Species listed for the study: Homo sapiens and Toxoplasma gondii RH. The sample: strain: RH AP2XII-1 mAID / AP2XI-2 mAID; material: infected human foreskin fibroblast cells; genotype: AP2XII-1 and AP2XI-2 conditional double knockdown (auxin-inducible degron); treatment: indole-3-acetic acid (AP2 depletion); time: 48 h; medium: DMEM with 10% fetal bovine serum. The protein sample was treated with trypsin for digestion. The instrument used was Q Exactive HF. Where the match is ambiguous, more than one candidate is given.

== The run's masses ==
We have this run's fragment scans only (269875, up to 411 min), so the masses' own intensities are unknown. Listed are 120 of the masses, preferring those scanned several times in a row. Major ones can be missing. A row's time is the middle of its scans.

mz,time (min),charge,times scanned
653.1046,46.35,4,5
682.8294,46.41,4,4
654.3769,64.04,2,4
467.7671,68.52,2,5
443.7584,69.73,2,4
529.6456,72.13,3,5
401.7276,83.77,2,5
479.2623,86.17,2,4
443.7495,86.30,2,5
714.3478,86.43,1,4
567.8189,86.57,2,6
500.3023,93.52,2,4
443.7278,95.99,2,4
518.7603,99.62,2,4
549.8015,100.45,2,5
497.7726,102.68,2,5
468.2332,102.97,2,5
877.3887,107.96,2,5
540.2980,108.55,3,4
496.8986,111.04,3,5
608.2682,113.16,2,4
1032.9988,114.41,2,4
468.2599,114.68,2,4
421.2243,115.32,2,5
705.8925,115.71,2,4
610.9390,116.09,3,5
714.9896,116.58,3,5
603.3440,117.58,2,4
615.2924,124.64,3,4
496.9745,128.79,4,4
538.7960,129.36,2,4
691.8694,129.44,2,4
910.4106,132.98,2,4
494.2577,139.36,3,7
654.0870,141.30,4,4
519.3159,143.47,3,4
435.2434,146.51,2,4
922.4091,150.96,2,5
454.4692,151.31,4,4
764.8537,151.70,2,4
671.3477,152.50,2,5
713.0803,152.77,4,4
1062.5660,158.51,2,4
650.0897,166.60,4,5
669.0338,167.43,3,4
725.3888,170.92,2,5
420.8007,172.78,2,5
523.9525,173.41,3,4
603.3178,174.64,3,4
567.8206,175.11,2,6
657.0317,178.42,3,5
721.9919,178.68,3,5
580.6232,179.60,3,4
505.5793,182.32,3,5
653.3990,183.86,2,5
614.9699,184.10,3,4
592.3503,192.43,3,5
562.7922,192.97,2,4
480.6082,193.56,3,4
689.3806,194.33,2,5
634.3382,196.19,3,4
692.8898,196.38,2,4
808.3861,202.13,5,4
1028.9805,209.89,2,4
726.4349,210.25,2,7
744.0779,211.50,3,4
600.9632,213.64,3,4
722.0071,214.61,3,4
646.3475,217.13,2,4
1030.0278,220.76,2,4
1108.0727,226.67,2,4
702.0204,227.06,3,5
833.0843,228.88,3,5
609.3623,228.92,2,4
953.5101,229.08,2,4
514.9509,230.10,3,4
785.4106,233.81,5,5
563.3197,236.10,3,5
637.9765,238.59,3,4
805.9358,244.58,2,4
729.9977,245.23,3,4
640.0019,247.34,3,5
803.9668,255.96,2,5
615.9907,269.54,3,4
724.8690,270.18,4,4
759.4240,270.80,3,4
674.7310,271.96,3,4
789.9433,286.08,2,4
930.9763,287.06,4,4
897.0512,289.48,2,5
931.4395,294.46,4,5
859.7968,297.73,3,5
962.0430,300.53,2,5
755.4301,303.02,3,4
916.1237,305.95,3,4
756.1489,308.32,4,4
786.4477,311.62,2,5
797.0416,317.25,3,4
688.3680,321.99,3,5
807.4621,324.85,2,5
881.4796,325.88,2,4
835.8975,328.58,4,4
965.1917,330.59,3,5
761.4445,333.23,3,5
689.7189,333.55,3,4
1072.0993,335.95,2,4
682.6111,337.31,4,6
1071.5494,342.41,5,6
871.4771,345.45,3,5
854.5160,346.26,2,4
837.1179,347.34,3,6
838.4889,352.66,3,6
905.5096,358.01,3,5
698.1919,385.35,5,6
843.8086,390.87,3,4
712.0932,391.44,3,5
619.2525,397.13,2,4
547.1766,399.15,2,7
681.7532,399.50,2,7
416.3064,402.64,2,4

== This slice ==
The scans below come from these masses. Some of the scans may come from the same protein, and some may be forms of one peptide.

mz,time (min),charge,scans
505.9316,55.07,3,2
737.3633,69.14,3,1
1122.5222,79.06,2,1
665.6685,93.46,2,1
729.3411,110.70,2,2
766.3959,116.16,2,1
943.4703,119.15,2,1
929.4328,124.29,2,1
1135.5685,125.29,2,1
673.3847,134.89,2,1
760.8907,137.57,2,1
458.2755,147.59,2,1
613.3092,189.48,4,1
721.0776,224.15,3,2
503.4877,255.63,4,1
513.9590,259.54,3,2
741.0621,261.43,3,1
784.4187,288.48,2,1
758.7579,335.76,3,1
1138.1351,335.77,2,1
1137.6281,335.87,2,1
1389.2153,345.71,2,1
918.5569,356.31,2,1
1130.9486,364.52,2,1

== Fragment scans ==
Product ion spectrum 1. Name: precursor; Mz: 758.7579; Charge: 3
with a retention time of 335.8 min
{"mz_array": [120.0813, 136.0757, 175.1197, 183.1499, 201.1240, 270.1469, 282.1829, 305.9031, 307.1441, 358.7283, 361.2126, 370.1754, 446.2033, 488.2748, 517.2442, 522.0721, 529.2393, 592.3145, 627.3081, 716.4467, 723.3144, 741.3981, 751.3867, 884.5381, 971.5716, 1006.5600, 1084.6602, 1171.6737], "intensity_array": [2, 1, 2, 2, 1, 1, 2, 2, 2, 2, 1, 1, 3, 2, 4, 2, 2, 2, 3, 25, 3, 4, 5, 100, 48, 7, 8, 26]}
Peak assignments: 884.5381 is y8+, 971.5716 is y9+, 716.4467 is y6+, 1084.6602 is y10+, 1006.5600 is y20-NH3++, 517.2442 is b6-H2O+, 446.2033 is b5-H2O+, 120.0813 is immonium F, 358.7283 is y6++, 282.1829 is internal API, 175.1197 is y1+, 201.1240 is internal SL
Peptide call: SGTAFAPIASSLSLSPAPLAFLR (strong)

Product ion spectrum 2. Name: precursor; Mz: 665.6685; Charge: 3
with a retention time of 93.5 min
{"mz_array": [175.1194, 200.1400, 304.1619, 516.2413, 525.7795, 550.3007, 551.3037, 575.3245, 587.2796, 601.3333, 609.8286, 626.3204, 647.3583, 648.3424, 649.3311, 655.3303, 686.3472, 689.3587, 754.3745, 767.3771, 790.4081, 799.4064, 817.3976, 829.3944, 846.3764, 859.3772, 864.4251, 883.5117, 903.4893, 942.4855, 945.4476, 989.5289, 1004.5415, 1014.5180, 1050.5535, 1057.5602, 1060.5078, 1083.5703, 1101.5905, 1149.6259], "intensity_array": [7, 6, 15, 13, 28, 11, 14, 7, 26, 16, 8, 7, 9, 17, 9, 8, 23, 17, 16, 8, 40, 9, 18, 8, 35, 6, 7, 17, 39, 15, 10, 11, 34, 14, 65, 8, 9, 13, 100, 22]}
Peak assignments: 1050.5535 is b10+, 846.3764 is y7+, 525.7795 is b10++, 587.2796 is y5+, 686.3472 is y6+, 1149.6259 is b11+, 304.1619 is y2+, 516.2413 is y4+, 945.4476 is y8+, 655.3303 is b12++, 626.3204 is b6+, 175.1194 is y1+
Peptide call: AGGHFRPVLDVC[+57.0215]VAPDER (strong)
Further peaks fit a co-eluting peptide: NLPTLTSANELR, charge 2, m/z 664.86; its peaks: 689.3587 is y6+, 790.4081 is y7+, 903.4893 is y8+, 1004.5415 is y9+, 1101.5905 is y10+

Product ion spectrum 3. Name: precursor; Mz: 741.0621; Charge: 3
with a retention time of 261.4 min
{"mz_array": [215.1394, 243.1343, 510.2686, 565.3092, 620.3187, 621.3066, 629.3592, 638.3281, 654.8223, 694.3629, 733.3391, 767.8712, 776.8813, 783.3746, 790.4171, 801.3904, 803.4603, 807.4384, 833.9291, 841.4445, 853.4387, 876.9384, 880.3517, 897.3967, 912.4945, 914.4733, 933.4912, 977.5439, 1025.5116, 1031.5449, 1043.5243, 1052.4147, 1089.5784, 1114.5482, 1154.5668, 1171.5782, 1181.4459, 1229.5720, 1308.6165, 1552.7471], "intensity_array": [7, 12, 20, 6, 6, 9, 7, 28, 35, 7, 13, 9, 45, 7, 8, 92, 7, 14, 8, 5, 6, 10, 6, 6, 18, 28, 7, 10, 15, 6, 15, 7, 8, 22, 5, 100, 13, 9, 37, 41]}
Peak assignments: 1171.5782 is y10+, 776.8813 is y13++, 1552.7471 is y13+, 1308.6165 is y11+, 654.8223 is y11++, 1114.5482 is y9+, 912.4945 is y7+, 243.1343 is b2+, 876.9384 is y15++, 767.8712 is y13-H2O++, 215.1394 is a2+, 933.4912 is y16++, 565.3092 is y4+, 841.4445 is y6+, 1154.5668 is y10-NH3+
Peptide call: LEILSLPFHGSDAYLYLNR (very strong)

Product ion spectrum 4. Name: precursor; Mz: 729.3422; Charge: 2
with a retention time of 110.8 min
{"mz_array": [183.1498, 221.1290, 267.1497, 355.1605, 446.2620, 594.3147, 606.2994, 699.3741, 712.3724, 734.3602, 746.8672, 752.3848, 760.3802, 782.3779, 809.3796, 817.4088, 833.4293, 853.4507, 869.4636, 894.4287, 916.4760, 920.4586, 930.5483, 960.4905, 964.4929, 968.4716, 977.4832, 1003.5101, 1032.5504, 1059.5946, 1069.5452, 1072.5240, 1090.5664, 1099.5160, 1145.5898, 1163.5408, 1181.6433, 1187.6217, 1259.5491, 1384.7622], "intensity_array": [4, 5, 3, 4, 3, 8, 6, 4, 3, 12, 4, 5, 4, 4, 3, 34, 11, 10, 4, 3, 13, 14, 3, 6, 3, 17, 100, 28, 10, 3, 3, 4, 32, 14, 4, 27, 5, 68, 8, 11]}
Peak assignments: 817.4088 is y7+, 1003.5101 is y9+, 1163.5408 is y10+, 916.4760 is y8+, 760.3802 is y6+, 267.1497 is a2+
Peptide call: FFC[+57.0215]SVGEDELVR (strong)
Further peaks fit a co-eluting peptide: GTLPIGSVQSGWTR, charge 2, m/z 729.89; its peaks: 606.2994 is y5+, 734.3602 is y6+, 833.4293 is y7+, 920.4586 is y8+, 977.4832 is y9+, 1090.5664 is y10+, 1187.6217 is y11+

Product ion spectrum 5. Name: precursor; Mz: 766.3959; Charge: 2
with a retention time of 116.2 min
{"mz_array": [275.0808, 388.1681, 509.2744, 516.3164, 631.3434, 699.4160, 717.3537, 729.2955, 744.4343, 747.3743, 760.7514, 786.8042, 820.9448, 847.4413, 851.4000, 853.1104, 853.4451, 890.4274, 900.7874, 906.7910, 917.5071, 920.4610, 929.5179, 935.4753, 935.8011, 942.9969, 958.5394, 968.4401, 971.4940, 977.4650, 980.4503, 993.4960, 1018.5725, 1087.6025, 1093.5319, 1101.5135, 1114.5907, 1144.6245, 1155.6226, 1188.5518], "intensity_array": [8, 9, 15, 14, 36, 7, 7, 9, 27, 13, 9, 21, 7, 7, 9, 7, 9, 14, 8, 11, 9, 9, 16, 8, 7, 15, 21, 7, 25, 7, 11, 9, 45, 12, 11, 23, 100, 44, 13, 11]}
Peak assignments: 1144.6245 is y11+, 631.3434 is y6+, 744.4343 is y7+, 516.3164 is y5+, 1087.6025 is y10+, 388.1681 is b3+, 275.0808 is b2+
Peptide call: NC[+57.0215]LGETLLN[+0.9840]GLQAK (very strong)

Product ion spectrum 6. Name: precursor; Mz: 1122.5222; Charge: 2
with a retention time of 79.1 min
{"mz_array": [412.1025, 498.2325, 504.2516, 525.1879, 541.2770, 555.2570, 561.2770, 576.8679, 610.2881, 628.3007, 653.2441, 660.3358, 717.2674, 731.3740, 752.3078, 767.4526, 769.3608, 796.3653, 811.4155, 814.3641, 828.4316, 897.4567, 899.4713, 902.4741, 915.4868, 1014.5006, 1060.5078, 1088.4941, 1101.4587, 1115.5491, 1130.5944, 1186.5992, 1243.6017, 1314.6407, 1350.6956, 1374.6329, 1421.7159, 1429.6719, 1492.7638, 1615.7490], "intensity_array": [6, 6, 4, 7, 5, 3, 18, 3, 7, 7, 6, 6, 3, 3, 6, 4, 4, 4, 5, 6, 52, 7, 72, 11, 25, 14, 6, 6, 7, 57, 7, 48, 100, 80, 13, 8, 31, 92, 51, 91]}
Peak assignments: 1243.6017 is y13+, 1429.6719 is y15+, 1615.7490 is y16+, 1314.6407 is y14+, 899.4713 is y9+, 1115.5491 is y11+, 828.4316 is y8+, 1186.5992 is y12+, 561.2770 is y5+, 1014.5006 is y10+, 628.3007 is b7+, 610.2881 is b7-H2O+, 498.2325 is internal PVWD, 660.3358 is y6+, 814.3641 is b8+, 811.4155 is y8-NH3+, 796.3653 is b8-H2O+, 504.2516 is y4+, 731.3740 is y7+
Peptide call: SGETGPVWDAGATDAPAVGNNTR via the M+1 peak (very strong)

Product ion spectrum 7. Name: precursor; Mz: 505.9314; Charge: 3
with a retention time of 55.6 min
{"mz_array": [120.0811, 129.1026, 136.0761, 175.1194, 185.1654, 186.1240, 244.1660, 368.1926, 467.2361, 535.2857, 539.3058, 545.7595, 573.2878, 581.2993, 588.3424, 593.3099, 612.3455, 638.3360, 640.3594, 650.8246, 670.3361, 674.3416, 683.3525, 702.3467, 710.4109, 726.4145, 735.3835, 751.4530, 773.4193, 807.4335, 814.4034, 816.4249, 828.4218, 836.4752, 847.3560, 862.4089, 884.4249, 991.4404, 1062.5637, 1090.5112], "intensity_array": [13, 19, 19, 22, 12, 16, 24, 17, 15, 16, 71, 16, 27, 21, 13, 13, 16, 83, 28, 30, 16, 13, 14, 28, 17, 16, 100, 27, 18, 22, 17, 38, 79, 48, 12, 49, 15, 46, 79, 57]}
Peak assignments: 1090.5112 is y9+, 991.4404 is y8+, 244.1660 is y2+, 129.1026 is y1-H2O+, 545.7595 is y9++, 186.1240 is a2+
Peptide call: NVVIVEKDEDMPK (strong)

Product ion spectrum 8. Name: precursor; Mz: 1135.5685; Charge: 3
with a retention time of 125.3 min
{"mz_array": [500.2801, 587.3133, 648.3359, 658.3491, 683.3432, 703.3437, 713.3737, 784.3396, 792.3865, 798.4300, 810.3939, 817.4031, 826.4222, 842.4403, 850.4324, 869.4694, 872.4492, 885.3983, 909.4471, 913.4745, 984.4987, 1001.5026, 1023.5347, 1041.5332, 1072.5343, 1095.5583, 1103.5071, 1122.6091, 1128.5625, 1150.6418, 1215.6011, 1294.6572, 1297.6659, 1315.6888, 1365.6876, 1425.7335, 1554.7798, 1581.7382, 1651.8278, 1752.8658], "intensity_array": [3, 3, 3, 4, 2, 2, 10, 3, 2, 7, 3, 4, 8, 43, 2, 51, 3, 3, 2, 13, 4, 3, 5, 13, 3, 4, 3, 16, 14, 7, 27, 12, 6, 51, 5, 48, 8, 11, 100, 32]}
Peak assignments: 1651.8278 is y17+, 869.4694 is b8+, 1425.7335 is y15+, 842.4403 is y8+, 1752.8658 is y18+, 1215.6011 is y13+, 1122.6091 is b11+, 1128.5625 is y12+, 1041.5332 is y11+, 913.4745 is y9+, 1294.6572 is b13+, 1581.7382 is b16+, 713.3737 is y15++, 826.4222 is y17++, 1554.7798 is y16+, 798.4300 is b7+, 1023.5347 is b10+, 1365.6876 is b14+, 658.3491 is y6+, 817.4031 is y17-H2O++, 984.4987 is y10+, 1095.5583 is b22++, 587.3133 is y5+, 500.2801 is y4+, 683.3432 is b14++
Peptide call: RPLTC[+57.0215]VAAPGVGDASEATPEPLSSGAAPSASPLDR (very strong)

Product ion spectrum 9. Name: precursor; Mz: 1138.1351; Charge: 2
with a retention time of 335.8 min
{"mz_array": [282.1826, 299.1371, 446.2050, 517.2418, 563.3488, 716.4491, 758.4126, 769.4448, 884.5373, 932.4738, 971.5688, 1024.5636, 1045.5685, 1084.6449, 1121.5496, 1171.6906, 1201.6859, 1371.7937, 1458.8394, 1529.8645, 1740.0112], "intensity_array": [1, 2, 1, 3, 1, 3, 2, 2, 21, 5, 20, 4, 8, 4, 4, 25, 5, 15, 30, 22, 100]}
Peak assignments: 1740.0112 is y17+, 1458.8394 is y14+, 1171.6906 is y11+, 1529.8645 is y15+, 884.5373 is y8+, 971.5688 is y9+, 1371.7937 is y13+, 1084.6449 is y10+, 716.4491 is y6+, 517.2418 is b6-H2O+, 299.1371 is b4-H2O+, 446.2050 is b5-H2O+, 282.1826 is internal API
Peptide call: SGTAFAPIASSLSLSPAPLAFLR via the M+1 peak (strong)

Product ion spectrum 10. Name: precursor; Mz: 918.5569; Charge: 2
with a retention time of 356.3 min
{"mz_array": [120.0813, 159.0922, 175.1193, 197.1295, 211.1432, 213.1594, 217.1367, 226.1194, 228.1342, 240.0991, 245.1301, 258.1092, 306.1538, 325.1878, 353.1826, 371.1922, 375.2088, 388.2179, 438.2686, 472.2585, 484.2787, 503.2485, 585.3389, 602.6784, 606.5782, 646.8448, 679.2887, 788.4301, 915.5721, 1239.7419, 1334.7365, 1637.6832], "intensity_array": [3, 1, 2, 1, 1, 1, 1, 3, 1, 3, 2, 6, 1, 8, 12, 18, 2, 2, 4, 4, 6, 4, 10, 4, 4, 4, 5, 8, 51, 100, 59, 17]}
Peak assignments: 1239.7419 is y11+, 915.5721 is y8+, 371.1922 is b3+, 353.1826 is b3-H2O+, 585.3389 is internal PLFNI, 325.1878 is internal PQV, 258.1092 is b2+, 484.2787 is b4+, 472.2585 is internal PLFN, 240.0991 is b2-H2O+, 226.1194 is internal PQ, 120.0813 is immonium F, 197.1295 is internal VP, 228.1342 is internal QV, 211.1432 is internal IP
Peptide call: EQLIIPQVPLFNILAK (strong)

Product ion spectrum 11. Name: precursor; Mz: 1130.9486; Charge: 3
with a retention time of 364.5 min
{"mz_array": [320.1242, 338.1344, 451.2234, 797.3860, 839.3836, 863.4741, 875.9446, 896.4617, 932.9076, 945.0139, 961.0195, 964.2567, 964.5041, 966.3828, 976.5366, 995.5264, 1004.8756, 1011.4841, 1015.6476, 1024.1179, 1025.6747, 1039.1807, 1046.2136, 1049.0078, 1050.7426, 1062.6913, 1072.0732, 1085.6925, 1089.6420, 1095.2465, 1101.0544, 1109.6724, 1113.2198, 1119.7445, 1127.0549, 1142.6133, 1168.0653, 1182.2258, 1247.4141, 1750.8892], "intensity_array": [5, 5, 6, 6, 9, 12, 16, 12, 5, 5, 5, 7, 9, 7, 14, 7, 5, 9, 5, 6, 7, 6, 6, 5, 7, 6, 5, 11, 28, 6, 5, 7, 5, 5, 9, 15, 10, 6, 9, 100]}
Peak assignments: 1750.8892 is y16+, 875.9446 is y16++, 1142.6133 is y9+, 896.4617 is y7+, 995.5264 is y8+, 797.3860 is y6+, 451.2234 is b4+, 338.1344 is b3+, 320.1242 is b3-H2O+
Peptide call: SSYLVPVTPFLHAILPPAANSAFVVSPQYFR via the M+2 peak (weak)

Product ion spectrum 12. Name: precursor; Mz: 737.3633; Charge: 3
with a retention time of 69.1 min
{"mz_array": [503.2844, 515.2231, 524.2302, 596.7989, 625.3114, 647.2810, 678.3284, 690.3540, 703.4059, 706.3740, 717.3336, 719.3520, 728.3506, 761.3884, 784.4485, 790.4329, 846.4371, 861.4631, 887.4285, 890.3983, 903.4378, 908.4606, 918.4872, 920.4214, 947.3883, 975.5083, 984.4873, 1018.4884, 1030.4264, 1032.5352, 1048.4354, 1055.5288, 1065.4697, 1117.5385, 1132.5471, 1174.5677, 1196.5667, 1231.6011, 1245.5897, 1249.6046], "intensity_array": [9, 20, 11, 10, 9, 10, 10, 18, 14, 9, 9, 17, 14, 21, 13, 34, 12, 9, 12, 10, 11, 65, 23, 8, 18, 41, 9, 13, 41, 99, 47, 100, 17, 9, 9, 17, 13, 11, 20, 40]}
Peak assignments: 1032.5352 is y11+, 1048.4354 is b11-NH3+, 975.5083 is y10+, 790.4329 is y7+, 918.4872 is y9+, 947.3883 is b10-NH3+, 1065.4697 is b11+, 703.4059 is y6+, 524.2302 is b11-H2O++, 647.2810 is b6-NH3+, 861.4631 is y8+, 503.2844 is y4+, 717.3336 is b7-H2O+
Peptide call: QTEPAHADGGTLGGGASSLENLK (strong)

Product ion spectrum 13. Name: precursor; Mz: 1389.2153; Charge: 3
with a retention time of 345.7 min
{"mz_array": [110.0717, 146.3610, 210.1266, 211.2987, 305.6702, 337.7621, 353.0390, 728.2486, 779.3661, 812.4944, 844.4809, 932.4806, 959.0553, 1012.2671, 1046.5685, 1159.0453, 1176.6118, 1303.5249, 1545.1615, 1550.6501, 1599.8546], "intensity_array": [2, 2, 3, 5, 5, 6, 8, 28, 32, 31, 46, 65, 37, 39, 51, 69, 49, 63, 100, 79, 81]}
Peak assignments: nothing assigned
Peptide call: unidentified

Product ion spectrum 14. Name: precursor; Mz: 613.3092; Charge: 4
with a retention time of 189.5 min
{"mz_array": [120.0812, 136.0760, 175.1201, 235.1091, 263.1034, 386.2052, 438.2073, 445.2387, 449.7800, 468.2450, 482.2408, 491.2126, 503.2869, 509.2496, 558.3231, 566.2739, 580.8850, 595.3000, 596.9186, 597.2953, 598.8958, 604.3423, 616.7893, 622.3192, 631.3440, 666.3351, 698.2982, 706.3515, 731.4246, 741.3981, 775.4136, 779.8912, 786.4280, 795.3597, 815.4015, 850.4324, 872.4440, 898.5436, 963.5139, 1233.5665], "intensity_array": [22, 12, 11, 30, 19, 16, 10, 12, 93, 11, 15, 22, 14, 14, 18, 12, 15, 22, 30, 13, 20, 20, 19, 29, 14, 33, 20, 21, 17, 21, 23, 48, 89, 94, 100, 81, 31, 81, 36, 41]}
Peak assignments: 815.4015 is y15++, 795.3597 is y7+, 779.8912 is y14++, 698.2982 is y6+, 616.7893 is y11++, 482.2408 is y4+, 136.0760 is immonium Y, 175.1201 is y1+
Peptide call: NTTYDLIANIVHDGKPSEGSYR (strong)

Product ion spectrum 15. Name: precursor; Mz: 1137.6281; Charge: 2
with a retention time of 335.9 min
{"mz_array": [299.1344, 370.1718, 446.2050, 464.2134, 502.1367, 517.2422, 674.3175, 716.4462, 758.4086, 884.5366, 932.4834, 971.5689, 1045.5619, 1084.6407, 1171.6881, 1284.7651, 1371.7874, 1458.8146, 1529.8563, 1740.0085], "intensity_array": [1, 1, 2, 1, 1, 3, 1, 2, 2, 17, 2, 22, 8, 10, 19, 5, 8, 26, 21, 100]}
Same neutral mass as scan 1, at another charge and at about the same time. Recurring here: scan 1's y6+, y8+, y9+ and y10+.
Peak assignments: 1740.0085 is y17+, 1458.8146 is y14+, 971.5689 is y9+, 1529.8563 is y15+, 1171.6881 is y11+, 884.5366 is y8+, 1084.6407 is y10+, 1371.7874 is y13+, 1284.7651 is y12+, 517.2422 is b6-H2O+, 716.4462 is y6+, 446.2050 is b5-H2O+, 299.1344 is b4-H2O+, 464.2134 is b5+
Peptide call: SGTAFAPIASSLSLSPAPLAFLR (very strong)

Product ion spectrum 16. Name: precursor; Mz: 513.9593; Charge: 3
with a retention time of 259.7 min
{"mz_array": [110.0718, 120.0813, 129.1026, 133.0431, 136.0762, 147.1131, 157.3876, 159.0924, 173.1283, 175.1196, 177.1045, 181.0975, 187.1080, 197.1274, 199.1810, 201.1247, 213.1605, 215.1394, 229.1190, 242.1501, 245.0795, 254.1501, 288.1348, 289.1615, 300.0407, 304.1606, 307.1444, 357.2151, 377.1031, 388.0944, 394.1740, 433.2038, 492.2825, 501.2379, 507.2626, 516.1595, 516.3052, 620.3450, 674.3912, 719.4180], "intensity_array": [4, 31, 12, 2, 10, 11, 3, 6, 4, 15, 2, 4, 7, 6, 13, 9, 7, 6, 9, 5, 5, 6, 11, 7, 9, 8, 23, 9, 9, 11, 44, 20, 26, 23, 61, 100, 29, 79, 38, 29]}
Peak assignments: 620.3450 is y5+, 507.2626 is y4+, 394.1740 is y3+, 674.3912 is b6+, 120.0813 is immonium F, 719.4180 is y6+, 307.1444 is y2+, 129.1026 is y1-H2O+, 147.1131 is y1+, 229.1190 is internal DL, 201.1247 is internal LS, 357.2151 is b3+, 213.1605 is internal VL, 173.1283 is internal LS-CO, 133.0431 is immonium C(cam)
Peptide call: LKDLGFFVLLSC[+57.0215]K (very strong)

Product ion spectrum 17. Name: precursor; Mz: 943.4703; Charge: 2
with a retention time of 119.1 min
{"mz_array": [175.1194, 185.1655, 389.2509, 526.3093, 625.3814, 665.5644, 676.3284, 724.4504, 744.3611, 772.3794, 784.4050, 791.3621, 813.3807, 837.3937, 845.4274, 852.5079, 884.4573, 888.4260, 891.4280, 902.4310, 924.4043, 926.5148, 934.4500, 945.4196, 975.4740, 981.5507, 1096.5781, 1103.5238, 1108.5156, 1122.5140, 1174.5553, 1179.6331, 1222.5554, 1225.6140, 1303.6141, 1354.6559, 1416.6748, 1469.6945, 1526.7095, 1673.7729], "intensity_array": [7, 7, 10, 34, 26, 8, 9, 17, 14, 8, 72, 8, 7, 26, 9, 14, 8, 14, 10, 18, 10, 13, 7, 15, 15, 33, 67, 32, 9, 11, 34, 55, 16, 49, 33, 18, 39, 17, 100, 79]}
Peak assignments: 1526.7095 is y13+, 1673.7729 is y14+, 1096.5781 is y9+, 1225.6140 is y10+, 526.3093 is y4+, 981.5507 is y8+, 837.3937 is y14++, 625.3814 is y5+, 1354.6559 is y11+, 1469.6945 is y12+, 724.4504 is y6+, 852.5079 is y7+, 389.2509 is y3+, 791.3621 is b14-NH3++, 185.1655 is a2+, 175.1194 is y1+
Peptide call: LVFGDEEDEQVVHTLR (very strong)

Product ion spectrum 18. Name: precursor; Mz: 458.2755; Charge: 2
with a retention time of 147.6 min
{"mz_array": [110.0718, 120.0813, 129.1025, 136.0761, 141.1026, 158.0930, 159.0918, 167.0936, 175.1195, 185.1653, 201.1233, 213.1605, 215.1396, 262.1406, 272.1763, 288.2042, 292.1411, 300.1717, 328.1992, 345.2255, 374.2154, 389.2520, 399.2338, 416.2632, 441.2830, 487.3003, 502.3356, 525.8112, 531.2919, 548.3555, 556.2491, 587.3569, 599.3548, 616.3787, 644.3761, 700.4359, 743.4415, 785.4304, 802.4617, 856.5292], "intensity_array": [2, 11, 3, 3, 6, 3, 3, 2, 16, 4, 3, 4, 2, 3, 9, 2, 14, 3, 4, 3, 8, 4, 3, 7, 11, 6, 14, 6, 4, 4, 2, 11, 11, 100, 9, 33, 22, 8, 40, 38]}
Peak assignments: 616.3787 is y5+, 802.4617 is y6+, 175.1195 is y1+, 502.3356 is y4+, 599.3548 is y5-NH3+, 272.1763 is a2+, 785.4304 is y6-NH3+, 389.2520 is y3+, 158.0930 is y1-NH3+, 300.1717 is b2+, 159.0918 is immonium W, 215.1396 is internal LT, 288.2042 is y2+
Peptide call: LWNLTLR (very strong)

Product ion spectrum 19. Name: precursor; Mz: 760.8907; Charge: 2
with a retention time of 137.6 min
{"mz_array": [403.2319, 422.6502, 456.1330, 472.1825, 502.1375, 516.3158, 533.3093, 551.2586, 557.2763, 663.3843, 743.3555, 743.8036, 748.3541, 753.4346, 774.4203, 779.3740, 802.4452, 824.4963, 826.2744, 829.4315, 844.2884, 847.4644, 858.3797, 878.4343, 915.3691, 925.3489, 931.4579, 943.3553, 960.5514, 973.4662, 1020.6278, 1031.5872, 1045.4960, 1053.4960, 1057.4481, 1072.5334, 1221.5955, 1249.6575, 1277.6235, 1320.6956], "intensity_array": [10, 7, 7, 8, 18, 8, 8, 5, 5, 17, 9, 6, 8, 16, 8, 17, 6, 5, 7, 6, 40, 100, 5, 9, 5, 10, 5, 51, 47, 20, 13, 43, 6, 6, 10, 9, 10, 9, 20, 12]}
Peak assignments: 847.4644 is y8+, 960.5514 is y9+, 1031.5872 is y10+, 1320.6956 is y12+, 1249.6575 is y11+, 472.1825 is b4-H2O+, 533.3093 is y5+
Peptide call: EAAW[+31.9898]AISNLTISGR (weak)

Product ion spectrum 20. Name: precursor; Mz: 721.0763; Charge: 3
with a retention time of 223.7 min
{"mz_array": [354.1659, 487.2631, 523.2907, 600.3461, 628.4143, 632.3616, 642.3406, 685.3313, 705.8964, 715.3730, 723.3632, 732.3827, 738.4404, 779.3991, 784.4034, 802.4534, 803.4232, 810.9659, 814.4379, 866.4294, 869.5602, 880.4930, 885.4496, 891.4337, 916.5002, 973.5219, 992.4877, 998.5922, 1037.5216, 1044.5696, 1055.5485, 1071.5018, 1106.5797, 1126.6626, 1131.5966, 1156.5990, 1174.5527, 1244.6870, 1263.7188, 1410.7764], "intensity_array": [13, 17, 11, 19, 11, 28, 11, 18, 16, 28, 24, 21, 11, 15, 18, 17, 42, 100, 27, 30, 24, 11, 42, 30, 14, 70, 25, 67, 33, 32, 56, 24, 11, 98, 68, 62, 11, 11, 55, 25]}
Peak assignments: 810.9659 is y13++, 1126.6626 is y9+, 998.5922 is y8+, 1263.7188 is y10+, 632.3616 is y10++, 1410.7764 is y11+, 869.5602 is y7+, 802.4534 is y13-NH3++, 705.8964 is y11++, 354.1659 is b3-NH3+, 523.2907 is b5-H2O+, 628.4143 is y5+, 880.4930 is b15++
Peptide call: QIEAVPLFHQEQLIIQVR (strong)
Further peaks fit a co-eluting peptide: VALTGLTVAEYFR, charge 2, m/z 720.40; its peaks: 685.3313 is y5+, 784.4034 is y6+, 885.4496 is y7+, 1055.5485 is y9+, 1156.5990 is y10+

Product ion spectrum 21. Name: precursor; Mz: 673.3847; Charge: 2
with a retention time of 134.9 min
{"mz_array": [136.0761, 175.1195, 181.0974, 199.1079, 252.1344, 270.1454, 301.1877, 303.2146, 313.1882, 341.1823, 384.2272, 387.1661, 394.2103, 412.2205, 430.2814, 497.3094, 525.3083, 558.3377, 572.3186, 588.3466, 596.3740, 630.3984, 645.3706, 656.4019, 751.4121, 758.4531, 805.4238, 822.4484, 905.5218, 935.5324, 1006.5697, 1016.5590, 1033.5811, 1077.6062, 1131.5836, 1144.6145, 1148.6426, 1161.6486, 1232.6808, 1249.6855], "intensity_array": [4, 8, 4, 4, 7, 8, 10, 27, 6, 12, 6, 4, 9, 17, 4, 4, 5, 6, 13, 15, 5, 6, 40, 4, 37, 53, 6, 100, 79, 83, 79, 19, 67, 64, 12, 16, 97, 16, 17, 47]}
Peak assignments: 905.5218 is y8+, 1033.5811 is y9+, 758.4531 is y7+, 645.3706 is y6+, 1016.5590 is y9-NH3+, 1232.6808 is y11+, 1144.6145 is y10-NH3+, 1161.6486 is y10+, 572.3186 is y10-H2O++, 175.1195 is y1+, 558.3377 is y5+, 313.1882 is b3+, 384.2272 is internal QLAA, 430.2814 is y4+
Peptide call: IAQQFLSQLAAR (very strong)

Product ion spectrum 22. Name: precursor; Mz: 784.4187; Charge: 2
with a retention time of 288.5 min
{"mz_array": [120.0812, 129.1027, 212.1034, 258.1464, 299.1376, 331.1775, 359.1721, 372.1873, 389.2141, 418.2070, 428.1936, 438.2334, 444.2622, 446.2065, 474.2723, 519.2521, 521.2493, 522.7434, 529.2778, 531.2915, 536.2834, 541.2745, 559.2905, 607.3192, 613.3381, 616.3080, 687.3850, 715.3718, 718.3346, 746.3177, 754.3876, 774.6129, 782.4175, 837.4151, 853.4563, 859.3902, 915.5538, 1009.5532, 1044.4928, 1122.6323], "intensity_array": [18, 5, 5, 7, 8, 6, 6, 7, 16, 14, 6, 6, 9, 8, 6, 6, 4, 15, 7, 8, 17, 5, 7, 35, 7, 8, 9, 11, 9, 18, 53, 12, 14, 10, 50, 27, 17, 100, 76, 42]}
Peak assignments: 1009.5532 is y9+, 754.3876 is y6+, 853.4563 is y7+, 1122.6323 is y10+, 607.3192 is y5+, 120.0812 is immonium F, 536.2834 is y4+, 389.2141 is y3+, 418.2070 is a5+, 715.3718 is b8+, 687.3850 is a8+, 299.1376 is b4+, 446.2065 is b5+, 531.2915 is a6+, 616.3080 is b7+, 529.2778 is internal PGGFLG, 372.1873 is y3-NH3+, 258.1464 is y2-NH3+, 559.2905 is b6+, 428.1936 is b5-H2O+, 519.2521 is y4-NH3+, 359.1721 is internal PGGF, 541.2745 is b6-H2O+, 212.1034 is internal PGG, 129.1027 is y1-H2O+
Peptide call: SPGGFLGVVFAFNQK (very strong)

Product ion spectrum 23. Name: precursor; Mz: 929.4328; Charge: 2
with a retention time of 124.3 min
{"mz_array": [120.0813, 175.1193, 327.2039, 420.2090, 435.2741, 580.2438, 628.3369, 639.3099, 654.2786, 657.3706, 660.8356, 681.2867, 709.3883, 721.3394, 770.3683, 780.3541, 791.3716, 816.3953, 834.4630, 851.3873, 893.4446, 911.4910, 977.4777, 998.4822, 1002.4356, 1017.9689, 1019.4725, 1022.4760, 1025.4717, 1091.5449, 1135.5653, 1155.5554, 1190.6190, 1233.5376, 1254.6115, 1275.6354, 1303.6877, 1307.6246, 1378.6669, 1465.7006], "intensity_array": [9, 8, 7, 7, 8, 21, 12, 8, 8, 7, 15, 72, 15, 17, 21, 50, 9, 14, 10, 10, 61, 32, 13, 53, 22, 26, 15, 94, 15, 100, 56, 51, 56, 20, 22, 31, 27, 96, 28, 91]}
Peak assignments: 1307.6246 is y12+, 1022.4760 is y9+, 1465.7006 is y14+, 681.2867 is y6+, 893.4446 is y8+, 1135.5653 is y10+, 780.3541 is y7+, 1378.6669 is y13+, 580.2438 is y5+, 120.0813 is immonium F, 420.2090 is y4+
Peptide call: SAFSSAGDIELVTC[+57.0215]SADK (very strong)

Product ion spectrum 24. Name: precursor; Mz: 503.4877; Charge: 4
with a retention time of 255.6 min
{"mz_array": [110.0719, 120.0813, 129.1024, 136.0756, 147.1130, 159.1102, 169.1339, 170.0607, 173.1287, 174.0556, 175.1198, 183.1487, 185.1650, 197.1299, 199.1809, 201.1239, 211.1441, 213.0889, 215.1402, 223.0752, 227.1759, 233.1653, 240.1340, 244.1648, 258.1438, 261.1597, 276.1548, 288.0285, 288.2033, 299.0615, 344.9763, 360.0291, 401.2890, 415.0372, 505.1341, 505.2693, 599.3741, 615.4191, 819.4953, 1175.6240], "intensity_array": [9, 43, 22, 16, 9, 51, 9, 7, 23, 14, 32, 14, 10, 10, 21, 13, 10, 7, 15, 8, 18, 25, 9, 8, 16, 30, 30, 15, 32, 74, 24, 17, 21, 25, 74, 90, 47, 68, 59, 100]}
Peak assignments: nothing assigned
Peptide call: unknown

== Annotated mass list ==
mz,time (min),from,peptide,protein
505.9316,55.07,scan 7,NVVIVEKDEDMPK,Uncharacterized protein (B9Q4C8)
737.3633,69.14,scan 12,QTEPAHADGGTLGGGASSLENLK,Uncharacterized protein (B9Q4C8)
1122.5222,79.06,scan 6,SGETGPVWDAGATDAPAVGNNTR via the M+1 peak,Protein-serine/threonine kinase (A0A125YN93)
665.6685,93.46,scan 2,AGGHFRPVLDVC[+57.0215]VAPDER,"U3 small nucleolar ribonucleoprotein complex-associated protein, putative (B9PUT6)"
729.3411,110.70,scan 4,FFC[+57.0215]SVGEDELVR,"U3 small nucleolar ribonucleoprotein complex-associated protein, putative (B9PUT6)"
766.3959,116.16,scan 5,NC[+57.0215]LGETLLN[+0.9840]GLQAK,Uncharacterized protein (B9Q4C8)
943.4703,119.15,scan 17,LVFGDEEDEQVVHTLR,Uncharacterized protein (B9Q4C8)
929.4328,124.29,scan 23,SAFSSAGDIELVTC[+57.0215]SADK,"U3 small nucleolar ribonucleoprotein complex-associated protein, putative (B9PUT6)"
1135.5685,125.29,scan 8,RPLTC[+57.0215]VAAPGVGDASEATPEPLSSGAAPSASPLDR,"U3 small nucleolar ribonucleoprotein complex-associated protein, putative (B9PUT6)"
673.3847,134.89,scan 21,IAQQFLSQLAAR,"U3 small nucleolar ribonucleoprotein complex-associated protein, putative (B9PUT6)"
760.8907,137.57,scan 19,EAAW[+31.9898]AISNLTISGR (only a guess),"KPNA4 (or a close relative), if the peptide is right"
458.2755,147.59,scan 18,LWNLTLR,"U3 small nucleolar ribonucleoprotein complex-associated protein, putative (B9PUT6)"
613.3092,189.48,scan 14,NTTYDLIANIVHDGKPSEGSYR,USP39
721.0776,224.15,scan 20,QIEAVPLFHQEQLIIQVR,Protein-serine/threonine kinase (A0A125YN93)
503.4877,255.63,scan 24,unlabelled,-
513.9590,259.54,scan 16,LKDLGFFVLLSC[+57.0215]K,Uncharacterized protein (B9Q4C8)
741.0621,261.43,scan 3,LEILSLPFHGSDAYLYLNR,Protein-serine/threonine kinase (A0A125YN93)
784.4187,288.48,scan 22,SPGGFLGVVFAFNQK,Uncharacterized protein (B9Q4C8)
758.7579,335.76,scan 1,SGTAFAPIASSLSLSPAPLAFLR,"U3 small nucleolar ribonucleoprotein complex-associated protein, putative (B9PUT6)"
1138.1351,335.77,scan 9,SGTAFAPIASSLSLSPAPLAFLR via the M+1 peak,"U3 small nucleolar ribonucleoprotein complex-associated protein, putative (B9PUT6)"
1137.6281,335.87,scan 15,SGTAFAPIASSLSLSPAPLAFLR,"U3 small nucleolar ribonucleoprotein complex-associated protein, putative (B9PUT6)"
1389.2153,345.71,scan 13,unlabelled,-
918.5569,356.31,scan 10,EQLIIPQVPLFNILAK,USP39
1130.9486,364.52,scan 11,SSYLVPVTPFLHAILPPAANSAFVVSPQYFR via the M+2 peak (uncertain),"Uncharacterized protein (B9Q4C8), if the peptide is right"

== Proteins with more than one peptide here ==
- Scans 1, 2, 4, 8, 9, 15, 18, 21 and 23: 7 peptides of U3 small nucleolar ribonucleoprotein complex-associated protein, putative (BN1205_047710, B9PUT6, Toxoplasma gondii). These scans cover residues 99-110, 151-173, 177-211, 244-273, 317-334 and 338-344 of its 559 residues.
- Scans 3, 6 and 20: 3 peptides of Protein-serine/threonine kinase (BN1205_070170, A0A125YN93, Toxoplasma gondii). These scans cover residues 259-276, 587-609 and 700-718 of its 756 residues.
- Scans 5, 7, 12, 16, 17 and 22: 6 peptides of Uncharacterized protein (BN1205_021630, B9Q4C8, Toxoplasma gondii). These scans cover residues 206-220, 224-236, 374-410, 605-620 and 664-676 of its 683 residues. Scan 11 may belong here too.
- Scans 10 and 14: 2 peptides of Ubiquitin carboxyl-terminal hydrolase 39 (USP39, Q53GS9, Homo sapiens). These scans cover residues 406-421 and 494-515 of its 565 residues.